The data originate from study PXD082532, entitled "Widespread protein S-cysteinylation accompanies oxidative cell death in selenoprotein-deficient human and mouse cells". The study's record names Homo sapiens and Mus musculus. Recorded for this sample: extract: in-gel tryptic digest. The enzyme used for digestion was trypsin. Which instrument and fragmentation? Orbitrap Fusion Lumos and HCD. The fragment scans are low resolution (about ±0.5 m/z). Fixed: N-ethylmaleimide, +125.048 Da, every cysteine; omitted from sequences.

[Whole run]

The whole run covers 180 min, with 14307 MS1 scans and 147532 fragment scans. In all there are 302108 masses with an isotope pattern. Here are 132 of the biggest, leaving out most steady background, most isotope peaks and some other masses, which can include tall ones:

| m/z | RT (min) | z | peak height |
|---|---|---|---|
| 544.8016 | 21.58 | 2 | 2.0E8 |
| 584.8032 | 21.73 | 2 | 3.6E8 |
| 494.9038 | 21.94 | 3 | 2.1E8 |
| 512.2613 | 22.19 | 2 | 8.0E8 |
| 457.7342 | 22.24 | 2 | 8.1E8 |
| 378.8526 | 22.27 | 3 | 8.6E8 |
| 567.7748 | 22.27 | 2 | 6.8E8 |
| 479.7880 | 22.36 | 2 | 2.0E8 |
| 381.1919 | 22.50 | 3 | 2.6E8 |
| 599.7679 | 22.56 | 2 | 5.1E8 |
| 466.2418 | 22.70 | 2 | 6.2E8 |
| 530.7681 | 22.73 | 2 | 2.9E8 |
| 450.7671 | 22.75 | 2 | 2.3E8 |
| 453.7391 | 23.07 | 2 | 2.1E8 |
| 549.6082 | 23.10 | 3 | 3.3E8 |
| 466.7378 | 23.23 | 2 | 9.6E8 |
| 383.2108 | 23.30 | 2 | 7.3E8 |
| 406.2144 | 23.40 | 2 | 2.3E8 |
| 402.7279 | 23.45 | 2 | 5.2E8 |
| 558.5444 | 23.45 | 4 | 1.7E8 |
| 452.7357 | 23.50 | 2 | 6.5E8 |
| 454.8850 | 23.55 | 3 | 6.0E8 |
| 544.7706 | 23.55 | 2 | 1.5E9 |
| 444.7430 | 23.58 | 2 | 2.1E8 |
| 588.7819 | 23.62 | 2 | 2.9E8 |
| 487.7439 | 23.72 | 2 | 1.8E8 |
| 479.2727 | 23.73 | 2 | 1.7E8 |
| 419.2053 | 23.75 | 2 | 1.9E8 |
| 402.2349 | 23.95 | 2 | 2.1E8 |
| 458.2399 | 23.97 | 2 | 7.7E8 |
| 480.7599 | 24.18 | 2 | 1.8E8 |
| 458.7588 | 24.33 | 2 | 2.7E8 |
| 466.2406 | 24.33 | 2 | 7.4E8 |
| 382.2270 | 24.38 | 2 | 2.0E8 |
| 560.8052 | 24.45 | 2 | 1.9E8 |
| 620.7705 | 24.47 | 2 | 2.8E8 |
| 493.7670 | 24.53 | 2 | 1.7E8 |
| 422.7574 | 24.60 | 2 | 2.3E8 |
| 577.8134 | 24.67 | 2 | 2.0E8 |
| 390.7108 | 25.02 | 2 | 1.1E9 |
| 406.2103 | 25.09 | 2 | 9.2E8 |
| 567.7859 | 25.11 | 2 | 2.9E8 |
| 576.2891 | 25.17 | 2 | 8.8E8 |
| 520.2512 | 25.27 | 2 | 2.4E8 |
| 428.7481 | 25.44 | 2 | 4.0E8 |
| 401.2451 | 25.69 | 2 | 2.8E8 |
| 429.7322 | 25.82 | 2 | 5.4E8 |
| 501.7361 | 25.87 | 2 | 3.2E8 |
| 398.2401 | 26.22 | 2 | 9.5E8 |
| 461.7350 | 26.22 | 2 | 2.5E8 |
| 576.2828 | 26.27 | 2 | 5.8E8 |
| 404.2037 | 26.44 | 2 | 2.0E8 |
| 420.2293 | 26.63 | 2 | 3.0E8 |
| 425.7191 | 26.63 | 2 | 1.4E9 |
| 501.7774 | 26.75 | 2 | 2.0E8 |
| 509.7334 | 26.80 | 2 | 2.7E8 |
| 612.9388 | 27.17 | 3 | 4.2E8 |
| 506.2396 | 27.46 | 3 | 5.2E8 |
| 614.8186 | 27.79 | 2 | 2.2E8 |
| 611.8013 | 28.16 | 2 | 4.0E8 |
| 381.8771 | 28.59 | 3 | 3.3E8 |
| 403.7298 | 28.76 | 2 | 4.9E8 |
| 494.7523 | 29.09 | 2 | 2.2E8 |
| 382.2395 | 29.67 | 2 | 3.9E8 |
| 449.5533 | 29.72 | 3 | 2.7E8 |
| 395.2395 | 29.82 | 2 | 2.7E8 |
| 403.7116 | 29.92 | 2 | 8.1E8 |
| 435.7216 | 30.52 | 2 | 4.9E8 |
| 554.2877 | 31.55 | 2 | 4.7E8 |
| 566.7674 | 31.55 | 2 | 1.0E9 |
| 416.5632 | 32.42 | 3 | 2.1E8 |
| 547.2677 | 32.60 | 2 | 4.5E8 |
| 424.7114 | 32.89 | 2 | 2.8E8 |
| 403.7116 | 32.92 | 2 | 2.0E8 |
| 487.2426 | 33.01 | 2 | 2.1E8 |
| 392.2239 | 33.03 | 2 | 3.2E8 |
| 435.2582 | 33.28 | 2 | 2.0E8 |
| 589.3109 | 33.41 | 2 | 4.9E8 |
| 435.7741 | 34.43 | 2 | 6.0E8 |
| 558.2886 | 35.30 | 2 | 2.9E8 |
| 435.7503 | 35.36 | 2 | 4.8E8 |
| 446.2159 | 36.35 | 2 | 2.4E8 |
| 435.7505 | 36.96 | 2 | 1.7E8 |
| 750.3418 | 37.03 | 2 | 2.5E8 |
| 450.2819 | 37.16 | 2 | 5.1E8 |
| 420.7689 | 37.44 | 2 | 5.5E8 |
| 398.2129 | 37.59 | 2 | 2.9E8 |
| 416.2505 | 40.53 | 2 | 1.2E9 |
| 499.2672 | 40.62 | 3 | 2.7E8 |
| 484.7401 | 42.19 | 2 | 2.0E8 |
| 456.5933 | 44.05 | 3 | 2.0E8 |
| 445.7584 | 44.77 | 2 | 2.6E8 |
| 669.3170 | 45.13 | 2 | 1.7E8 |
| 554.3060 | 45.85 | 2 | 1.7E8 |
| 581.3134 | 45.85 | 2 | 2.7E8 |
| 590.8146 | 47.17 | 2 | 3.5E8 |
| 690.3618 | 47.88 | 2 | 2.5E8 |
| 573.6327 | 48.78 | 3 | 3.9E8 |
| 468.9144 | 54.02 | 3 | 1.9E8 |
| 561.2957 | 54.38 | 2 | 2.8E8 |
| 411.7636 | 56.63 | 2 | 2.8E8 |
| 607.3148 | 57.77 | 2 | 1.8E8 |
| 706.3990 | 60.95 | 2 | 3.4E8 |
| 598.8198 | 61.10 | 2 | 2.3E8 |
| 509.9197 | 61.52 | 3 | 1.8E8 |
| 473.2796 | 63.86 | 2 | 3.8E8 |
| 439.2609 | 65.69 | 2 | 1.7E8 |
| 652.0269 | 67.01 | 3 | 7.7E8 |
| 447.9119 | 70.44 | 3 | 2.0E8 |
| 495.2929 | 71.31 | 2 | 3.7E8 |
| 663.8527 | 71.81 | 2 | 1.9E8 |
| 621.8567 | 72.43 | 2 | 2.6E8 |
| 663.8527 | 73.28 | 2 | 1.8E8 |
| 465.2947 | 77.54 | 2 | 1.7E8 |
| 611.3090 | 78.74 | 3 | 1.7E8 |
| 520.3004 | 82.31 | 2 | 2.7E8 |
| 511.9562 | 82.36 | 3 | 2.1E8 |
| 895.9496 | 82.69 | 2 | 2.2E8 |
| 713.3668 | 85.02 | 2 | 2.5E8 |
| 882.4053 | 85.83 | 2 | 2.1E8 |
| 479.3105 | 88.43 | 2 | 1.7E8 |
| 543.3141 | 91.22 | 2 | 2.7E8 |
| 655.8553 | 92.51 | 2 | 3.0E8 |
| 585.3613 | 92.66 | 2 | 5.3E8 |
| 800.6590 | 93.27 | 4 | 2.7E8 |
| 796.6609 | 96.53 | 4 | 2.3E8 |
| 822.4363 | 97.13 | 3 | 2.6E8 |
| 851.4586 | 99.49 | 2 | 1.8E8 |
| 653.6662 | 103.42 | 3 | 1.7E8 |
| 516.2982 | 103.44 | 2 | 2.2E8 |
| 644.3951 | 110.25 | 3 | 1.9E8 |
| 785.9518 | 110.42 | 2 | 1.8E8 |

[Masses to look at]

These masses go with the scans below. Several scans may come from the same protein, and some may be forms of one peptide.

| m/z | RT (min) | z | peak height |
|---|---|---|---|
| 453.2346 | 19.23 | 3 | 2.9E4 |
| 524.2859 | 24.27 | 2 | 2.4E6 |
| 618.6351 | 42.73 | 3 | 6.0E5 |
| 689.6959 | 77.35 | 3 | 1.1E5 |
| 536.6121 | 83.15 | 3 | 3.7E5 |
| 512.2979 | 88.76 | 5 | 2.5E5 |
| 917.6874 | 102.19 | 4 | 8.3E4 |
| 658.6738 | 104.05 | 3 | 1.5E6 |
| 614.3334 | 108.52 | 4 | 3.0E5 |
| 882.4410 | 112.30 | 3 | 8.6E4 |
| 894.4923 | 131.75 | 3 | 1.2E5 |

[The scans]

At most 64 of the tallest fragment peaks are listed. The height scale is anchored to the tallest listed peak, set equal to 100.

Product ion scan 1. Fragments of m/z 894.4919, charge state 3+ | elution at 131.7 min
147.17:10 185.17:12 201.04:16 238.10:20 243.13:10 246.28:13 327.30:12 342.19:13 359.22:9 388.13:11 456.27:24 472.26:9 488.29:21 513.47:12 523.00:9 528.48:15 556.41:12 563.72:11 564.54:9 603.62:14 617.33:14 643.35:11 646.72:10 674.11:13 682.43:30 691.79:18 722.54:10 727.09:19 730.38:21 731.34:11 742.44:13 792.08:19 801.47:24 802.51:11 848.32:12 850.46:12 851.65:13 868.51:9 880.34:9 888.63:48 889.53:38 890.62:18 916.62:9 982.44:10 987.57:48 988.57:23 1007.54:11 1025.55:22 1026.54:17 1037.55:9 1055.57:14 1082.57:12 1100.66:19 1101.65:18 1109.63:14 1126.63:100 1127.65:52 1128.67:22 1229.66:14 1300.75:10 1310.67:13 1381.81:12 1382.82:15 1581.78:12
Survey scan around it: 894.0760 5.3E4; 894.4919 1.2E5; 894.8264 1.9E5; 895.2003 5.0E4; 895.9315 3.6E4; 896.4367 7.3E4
Sequence: (ac)-LLVRPTSSETPSAAELVSAIEELVK (confidence 45%)
Source protein: Triple functional domain protein (TRIO, O75962, Homo sapiens), if the peptide is right
Labelled peaks: y1 147.17, y2 246.28, y3-NH3 342.19, y3 359.22, y4 488.29, b9(2+) 513.47, b10(2+) 563.72, y5 617.33, b13-H2O(2+) 682.43, b13(2+) 691.79, b6 722.54, b14(2+) 727.09, y6 or y14(2+) 730.38, y7 801.47, y7 iso1 802.51, b16(2+) 848.32, a8 868.51, y9 987.57, y9 iso1 988.57, b9-H2O 1007.54, b9 1025.55, b9 iso1 1026.54, y10 1100.66, b10-NH3 1109.63, b10 1126.63, b10 iso1 1127.65, y11 1229.66, y12 1300.75, b12 1310.67, b13 1381.81, b15 1581.78

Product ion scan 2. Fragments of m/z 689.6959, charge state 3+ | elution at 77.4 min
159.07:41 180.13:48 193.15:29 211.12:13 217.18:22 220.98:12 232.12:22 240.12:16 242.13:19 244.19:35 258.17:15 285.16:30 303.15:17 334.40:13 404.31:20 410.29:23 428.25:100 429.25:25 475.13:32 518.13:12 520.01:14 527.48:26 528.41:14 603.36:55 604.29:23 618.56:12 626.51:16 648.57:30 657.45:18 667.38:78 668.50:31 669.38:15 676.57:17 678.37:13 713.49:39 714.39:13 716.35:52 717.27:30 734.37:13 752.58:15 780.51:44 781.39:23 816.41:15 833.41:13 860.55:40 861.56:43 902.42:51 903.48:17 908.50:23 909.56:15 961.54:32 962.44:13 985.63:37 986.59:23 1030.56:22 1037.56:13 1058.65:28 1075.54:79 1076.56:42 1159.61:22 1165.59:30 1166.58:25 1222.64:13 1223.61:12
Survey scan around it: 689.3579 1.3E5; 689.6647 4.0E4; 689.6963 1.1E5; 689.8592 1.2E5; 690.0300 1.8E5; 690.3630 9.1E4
Sequence: RPSAALALQEQWLQAGN(deam)GR (confidence 95%)
Source protein: Triple functional domain protein (TRIO, O75962, Homo sapiens)
Labelled peaks: imm. W 159.07, y2 232.12, b5(2+) 242.13, b7(2+) 334.40, y4 404.31, y5 475.13, y6 603.36, y6 iso1 604.29, b7 667.38, b7 iso1 668.50, b12(2+) 676.57, y7 716.35, y7 iso1 717.27, b8 780.51, b8 iso1 781.39, y8 902.42, y8 iso1 903.48, b9 908.50, b9 iso1 909.56, y9 1030.56, b10 1037.56, y10 1159.61, b11 1165.59, b11 iso1 1166.58

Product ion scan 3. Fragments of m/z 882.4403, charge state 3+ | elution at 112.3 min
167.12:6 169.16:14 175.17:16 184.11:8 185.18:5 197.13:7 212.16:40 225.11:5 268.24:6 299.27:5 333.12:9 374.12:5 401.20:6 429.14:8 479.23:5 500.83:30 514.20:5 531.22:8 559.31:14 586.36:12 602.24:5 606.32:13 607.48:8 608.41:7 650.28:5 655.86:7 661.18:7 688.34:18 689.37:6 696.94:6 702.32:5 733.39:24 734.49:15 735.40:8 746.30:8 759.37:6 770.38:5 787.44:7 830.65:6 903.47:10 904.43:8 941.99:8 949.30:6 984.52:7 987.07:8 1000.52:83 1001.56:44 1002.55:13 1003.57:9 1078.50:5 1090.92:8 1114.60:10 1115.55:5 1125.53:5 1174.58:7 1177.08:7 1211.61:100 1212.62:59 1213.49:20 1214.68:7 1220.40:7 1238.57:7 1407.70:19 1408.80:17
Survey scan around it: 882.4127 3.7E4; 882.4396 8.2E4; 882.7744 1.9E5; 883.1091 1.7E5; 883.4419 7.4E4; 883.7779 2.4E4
Sequence: GQM(ox)LLEVSYGGSPVPNPGIFFTYR (confidence 99%)
Source protein: Plexin-B2 (PLXNB2, O15031, Homo sapiens)
Labelled peaks: b2-NH3 169.16, y1 175.17, b3 333.12, b4-NH3 429.14, y8(2+) 500.83, b5 559.31, y4 586.36, y10(2+) 606.32, y11(2+) 655.86, b6 688.34, b6 iso1 689.37, y5 733.39, a7 759.37, b7-NH3 770.38, b7 787.44, y7 903.47, y8 1000.52, y8 iso1 1001.56, y9 1114.60, y9 iso1 1115.55, y10 1211.61, y10 iso1 1212.62, b12 1238.57, y12 1407.70, y12 iso1 1408.80

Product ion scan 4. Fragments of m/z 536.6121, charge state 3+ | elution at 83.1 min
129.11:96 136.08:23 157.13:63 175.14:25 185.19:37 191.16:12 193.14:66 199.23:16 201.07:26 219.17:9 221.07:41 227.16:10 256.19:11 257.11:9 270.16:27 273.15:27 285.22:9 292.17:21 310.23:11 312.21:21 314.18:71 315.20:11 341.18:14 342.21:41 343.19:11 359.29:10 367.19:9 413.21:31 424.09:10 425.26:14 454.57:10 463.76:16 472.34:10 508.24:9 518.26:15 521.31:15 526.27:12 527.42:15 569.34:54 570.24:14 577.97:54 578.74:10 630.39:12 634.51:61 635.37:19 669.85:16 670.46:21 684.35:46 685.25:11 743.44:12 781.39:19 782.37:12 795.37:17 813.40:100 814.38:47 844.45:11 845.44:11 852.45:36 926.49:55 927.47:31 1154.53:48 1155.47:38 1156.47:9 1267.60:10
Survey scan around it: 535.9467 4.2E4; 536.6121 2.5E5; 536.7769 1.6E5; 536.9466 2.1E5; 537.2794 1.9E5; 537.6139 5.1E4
Sequence: GVIALCIEDGSIHR (confidence 99%)
Source protein: Succinate dehydrogenase [ubiquinone] flavoprotein subunit, mitochondrial (SDHA, P31040, Homo sapiens)
Labelled peaks: a2 129.11, b2 157.13, y1 175.14, b3 270.16, y5(2+) 285.22, y2 312.21, b4 341.18, y3 425.26, y8(2+) 463.76, y5 569.34, y5 iso1 570.24, y9(2+) 577.97, y10(2+) 634.51, y11(2+) 669.85, y6 684.35, y6 iso1 685.25, b7 or y7-H2O 795.37, y7 813.40, y7 iso1 814.38, y8 926.49, y8 iso1 927.47, y9 1154.53, y9 iso1 1155.47, y10 1267.60

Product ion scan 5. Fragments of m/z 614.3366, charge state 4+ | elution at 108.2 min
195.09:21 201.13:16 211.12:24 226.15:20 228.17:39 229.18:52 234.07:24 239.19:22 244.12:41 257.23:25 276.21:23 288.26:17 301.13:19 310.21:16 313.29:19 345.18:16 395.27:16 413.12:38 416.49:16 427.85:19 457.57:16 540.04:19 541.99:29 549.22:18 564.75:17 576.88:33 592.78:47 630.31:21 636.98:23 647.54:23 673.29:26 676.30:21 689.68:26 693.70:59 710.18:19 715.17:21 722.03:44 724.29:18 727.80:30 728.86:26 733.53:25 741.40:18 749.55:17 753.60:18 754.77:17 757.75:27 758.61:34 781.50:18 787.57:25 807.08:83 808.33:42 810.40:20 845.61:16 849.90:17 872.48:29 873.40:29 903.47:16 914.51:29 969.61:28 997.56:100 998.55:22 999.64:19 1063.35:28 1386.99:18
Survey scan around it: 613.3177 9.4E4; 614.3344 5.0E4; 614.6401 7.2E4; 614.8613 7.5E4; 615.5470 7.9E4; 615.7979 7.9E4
Sequence: (ac)-TLQDQTLVQIFKPLTHSLSDK (confidence 60%)
Source protein: PHD finger protein 3 (PHF3, Q92576, Homo sapiens), if the peptide is right
Labelled peaks: a2 229.18, b2-H2O 239.19, b2 257.23, y5 549.22, y11(2+) 636.98, y12(2+) 693.70, y19(3+) 733.53, y13(2+) 757.75, y7 787.57, y14(2+) 807.08, y16(2+) 914.51, y9 997.56, y9 iso1 998.55

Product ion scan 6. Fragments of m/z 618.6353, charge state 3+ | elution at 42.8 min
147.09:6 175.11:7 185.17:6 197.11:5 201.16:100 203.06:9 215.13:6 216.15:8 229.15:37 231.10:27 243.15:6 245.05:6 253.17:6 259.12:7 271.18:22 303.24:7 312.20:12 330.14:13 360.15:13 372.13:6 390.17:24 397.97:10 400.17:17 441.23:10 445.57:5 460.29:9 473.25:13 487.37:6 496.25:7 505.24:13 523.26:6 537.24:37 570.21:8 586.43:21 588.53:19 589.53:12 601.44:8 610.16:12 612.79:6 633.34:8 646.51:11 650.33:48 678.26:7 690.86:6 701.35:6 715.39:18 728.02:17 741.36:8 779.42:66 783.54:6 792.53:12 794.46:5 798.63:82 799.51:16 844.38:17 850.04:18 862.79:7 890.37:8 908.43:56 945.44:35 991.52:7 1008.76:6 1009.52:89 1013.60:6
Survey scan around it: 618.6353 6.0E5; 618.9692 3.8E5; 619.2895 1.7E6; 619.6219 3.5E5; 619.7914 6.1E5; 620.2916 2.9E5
Sequence: (ac)-IDEYDYSKPIQGQQK (confidence 85%)
Source protein: Succinate dehydrogenase [ubiquinone] flavoprotein subunit, mitochondrial (SDHA, P31040, Homo sapiens)
Labelled peaks: y1 147.09, a2 243.15, b2-H2O 253.17, b2 271.18, a3 372.13, b3 or y7(2+) 400.17, y4 460.29, y5 588.53, p-H2O(3+) 612.79, y11(2+) 646.51, a5 650.33, b5 678.26, y6 701.35, y12(2+) 728.02, y13-H2O(2+) 783.54, y13(2+) 792.53, y7 798.63, y7 iso1 799.51, y14(2+) 850.04, y9 1013.60

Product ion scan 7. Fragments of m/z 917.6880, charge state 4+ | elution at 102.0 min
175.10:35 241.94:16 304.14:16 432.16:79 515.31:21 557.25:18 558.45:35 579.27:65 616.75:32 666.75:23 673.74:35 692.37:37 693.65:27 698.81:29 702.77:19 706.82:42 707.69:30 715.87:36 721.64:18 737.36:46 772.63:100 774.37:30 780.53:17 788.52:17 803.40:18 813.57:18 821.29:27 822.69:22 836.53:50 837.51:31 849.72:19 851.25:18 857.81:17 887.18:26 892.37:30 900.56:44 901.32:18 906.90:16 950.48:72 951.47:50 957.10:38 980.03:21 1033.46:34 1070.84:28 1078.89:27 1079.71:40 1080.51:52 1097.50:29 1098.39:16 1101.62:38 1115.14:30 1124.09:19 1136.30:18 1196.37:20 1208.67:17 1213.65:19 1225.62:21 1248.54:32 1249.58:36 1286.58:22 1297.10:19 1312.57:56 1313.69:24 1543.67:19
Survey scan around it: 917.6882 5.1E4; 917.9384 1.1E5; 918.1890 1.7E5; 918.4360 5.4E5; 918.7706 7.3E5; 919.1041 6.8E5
Sequence: TPHNSSINHIETVLQQLDEAQSQM(ox)EELFQER (confidence 99%)
Source protein: Triple functional domain protein (TRIO, O75962, Homo sapiens)
Labelled peaks: y1 175.10, y2 304.14, y3 432.16, y4 579.27, y5 692.37, b13(2+) 715.87, b7 737.36, b14(2+) 772.63, y6-H2O 803.40, y6 or y13(2+) 821.29, b15(2+) 836.53, b8 851.25, b23(3+) 857.81, b16(2+) 900.56, b24(3+) 906.90, y7 950.48, y7 iso1 951.47, b17(2+) 957.10, b19(2+) 1078.89, y8-NH3 1080.51, y8 1097.50, y8 iso1 1098.39, b10 1101.62, y9 1225.62, b23(2+) 1286.58, y10 1312.57, y10 iso1 1313.69, b14 1543.67

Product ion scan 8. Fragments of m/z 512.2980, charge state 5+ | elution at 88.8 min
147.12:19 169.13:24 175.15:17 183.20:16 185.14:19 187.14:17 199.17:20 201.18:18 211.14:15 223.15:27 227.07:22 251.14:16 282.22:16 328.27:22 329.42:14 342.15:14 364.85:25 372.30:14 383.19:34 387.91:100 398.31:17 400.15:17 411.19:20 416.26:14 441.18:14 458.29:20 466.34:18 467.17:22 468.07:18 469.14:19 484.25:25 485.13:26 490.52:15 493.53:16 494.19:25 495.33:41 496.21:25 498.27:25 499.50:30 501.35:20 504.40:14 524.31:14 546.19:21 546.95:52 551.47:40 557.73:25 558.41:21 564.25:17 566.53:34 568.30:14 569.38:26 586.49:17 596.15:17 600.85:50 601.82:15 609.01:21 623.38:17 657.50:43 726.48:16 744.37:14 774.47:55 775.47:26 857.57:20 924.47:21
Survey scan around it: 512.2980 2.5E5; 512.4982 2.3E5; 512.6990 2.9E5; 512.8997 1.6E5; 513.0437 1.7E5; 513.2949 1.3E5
Sequence: IAHLDLKPENILVDESLAKPTIK (confidence 99%)
Source protein: Triple functional domain protein (TRIO, O75962, Homo sapiens)
Labelled peaks: y1 147.12, b2 185.14, y4 458.29, y10(2+) or y15-H2O(3+) 551.47, b10(2+) 566.53, y5-NH3 569.38, y5 586.49, y11(2+) 600.85, y6 or y12(2+) 657.50, b7-NH3 774.47, b7-NH3 iso1 775.47, y8 857.57

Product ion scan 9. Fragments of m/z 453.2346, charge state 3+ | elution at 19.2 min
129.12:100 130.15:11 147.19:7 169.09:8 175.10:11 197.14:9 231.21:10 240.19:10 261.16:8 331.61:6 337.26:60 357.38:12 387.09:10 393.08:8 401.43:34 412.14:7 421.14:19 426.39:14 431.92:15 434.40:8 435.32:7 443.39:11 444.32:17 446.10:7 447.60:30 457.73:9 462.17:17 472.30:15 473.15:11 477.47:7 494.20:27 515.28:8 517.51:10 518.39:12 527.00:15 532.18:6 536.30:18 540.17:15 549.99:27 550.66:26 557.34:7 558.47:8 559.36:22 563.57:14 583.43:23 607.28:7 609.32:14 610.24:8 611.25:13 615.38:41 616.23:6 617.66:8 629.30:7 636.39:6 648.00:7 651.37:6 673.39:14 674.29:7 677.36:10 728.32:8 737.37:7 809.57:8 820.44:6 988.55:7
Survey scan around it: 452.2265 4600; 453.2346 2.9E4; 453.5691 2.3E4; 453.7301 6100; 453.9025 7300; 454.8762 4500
Sequence: KIEGEKHDM(ox)VR (confidence 99%)
Source protein: Beta-catenin-like protein 1 (CTNNBL1, Q8WYA6, Homo sapiens)
Labelled peaks: y1 175.10, y5(2+) 337.26, y6(2+) 401.43, y3 421.14, p-H2O(3+) 447.60, y8(2+) 494.20, y4 536.30, b5 557.34, b10-H2O(2+) 583.43, y10(2+) 615.38, y5 673.39, y5 iso1 674.29

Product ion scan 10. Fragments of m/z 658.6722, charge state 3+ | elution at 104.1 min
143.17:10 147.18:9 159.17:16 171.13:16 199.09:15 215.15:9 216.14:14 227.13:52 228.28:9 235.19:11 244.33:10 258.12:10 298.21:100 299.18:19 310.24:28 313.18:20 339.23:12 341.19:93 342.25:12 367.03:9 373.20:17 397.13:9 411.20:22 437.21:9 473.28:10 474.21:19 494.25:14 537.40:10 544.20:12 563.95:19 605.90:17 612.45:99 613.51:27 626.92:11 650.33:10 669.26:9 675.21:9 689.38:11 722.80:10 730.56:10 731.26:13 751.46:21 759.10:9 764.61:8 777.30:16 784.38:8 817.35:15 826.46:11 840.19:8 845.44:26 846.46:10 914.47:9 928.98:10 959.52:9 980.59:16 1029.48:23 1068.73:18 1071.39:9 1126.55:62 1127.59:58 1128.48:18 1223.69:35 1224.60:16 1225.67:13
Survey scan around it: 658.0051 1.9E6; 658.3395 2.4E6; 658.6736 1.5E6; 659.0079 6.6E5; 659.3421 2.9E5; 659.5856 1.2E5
Sequence: (ac)-LAALPENPPAIDWAYYK (confidence 85%)
Source protein: ATP synthase peripheral stalk subunit d, mitochondrial (ATP5PD, O75947, Homo sapiens)
Labelled peaks: y1 147.18, imm. W 159.17, a2 199.09, b2 227.13, b3 298.21, y2 310.24, b4 411.20, y3 473.28, y4 544.20, y9(2+) 563.95, y10(2+) 612.45, y11(2+) 669.26, b7 751.46, y6 845.44, y6 iso1 846.46, b16(2+) 914.47, y8 1029.48, y9 1126.55, y10 1223.69, y10 iso1 1224.60

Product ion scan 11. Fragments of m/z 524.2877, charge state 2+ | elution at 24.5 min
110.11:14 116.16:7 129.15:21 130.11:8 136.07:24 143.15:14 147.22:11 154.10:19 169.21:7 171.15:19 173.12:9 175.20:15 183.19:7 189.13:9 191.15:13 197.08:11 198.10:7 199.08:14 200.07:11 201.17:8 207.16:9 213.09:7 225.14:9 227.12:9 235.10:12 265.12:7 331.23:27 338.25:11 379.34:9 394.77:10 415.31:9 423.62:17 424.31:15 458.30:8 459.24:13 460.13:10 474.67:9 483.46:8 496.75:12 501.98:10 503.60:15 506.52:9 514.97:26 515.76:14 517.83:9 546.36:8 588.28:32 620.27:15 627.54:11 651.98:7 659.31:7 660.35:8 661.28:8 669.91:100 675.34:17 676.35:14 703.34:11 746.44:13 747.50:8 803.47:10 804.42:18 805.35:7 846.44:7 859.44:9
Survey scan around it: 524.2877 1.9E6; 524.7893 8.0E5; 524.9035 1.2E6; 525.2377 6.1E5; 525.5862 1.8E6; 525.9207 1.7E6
Sequence: TLSSASEKPK (confidence 85%); STLSQTVPSK (confidence 5%)
The fragments do not clearly separate these candidates.
Source protein: Centrosome-associated protein 350 (CEP350, Q5VT06, Homo sapiens)
Labelled peaks (best match): y1-H2O 129.15, y1 147.22, b2-H2O 197.08, y2-NH3 227.12, y5 588.28, y6 659.31, y7 746.44, b8 804.42, b8 iso1 805.35

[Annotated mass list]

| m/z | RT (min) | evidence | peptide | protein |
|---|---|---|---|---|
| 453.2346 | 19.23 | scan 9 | KIEGEKHDM(ox)VR | CTNNBL1 |
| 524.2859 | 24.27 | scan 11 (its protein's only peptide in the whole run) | TLSSASEKPK | CEP350 (rests on one peptide) |
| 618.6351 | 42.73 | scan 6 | (ac)-IDEYDYSKPIQGQQK | SDHA |
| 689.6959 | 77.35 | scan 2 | RPSAALALQEQWLQAGN(deam)GR | TRIO |
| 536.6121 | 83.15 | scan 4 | GVIALCIEDGSIHR | SDHA |
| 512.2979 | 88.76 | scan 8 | IAHLDLKPENILVDESLAKPTIK | TRIO |
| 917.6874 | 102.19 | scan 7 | TPHNSSINHIETVLQQLDEAQSQM(ox)EELFQER | TRIO |
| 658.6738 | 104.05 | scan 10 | (ac)-LAALPENPPAIDWAYYK | ATP5PD |
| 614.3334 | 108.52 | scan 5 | (ac)-TLQDQTLVQIFKPLTHSLSDK (uncertain) | PHF3, if the peptide is right |
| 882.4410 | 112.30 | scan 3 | GQM(ox)LLEVSYGGSPVPNPGIFFTYR | PLXNB2 |
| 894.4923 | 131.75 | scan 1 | (ac)-LLVRPTSSETPSAAELVSAIEELVK (only a guess) | TRIO, if the peptide is right |

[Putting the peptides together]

- Scans 2, 7 and 8: 3 peptides of Triple functional domain protein (TRIO, O75962, Homo sapiens). These scans cover residues 748-778, 2911-2933 and 3038-3056 of its 3097 residues. Scan 1 may belong here too.
- Scans 4 and 6: 2 peptides of Succinate dehydrogenase [ubiquinone] flavoprotein subunit, mitochondrial (SDHA, P31040, Homo sapiens). These scans cover residues 233-246 and 601-615 of its 664 residues.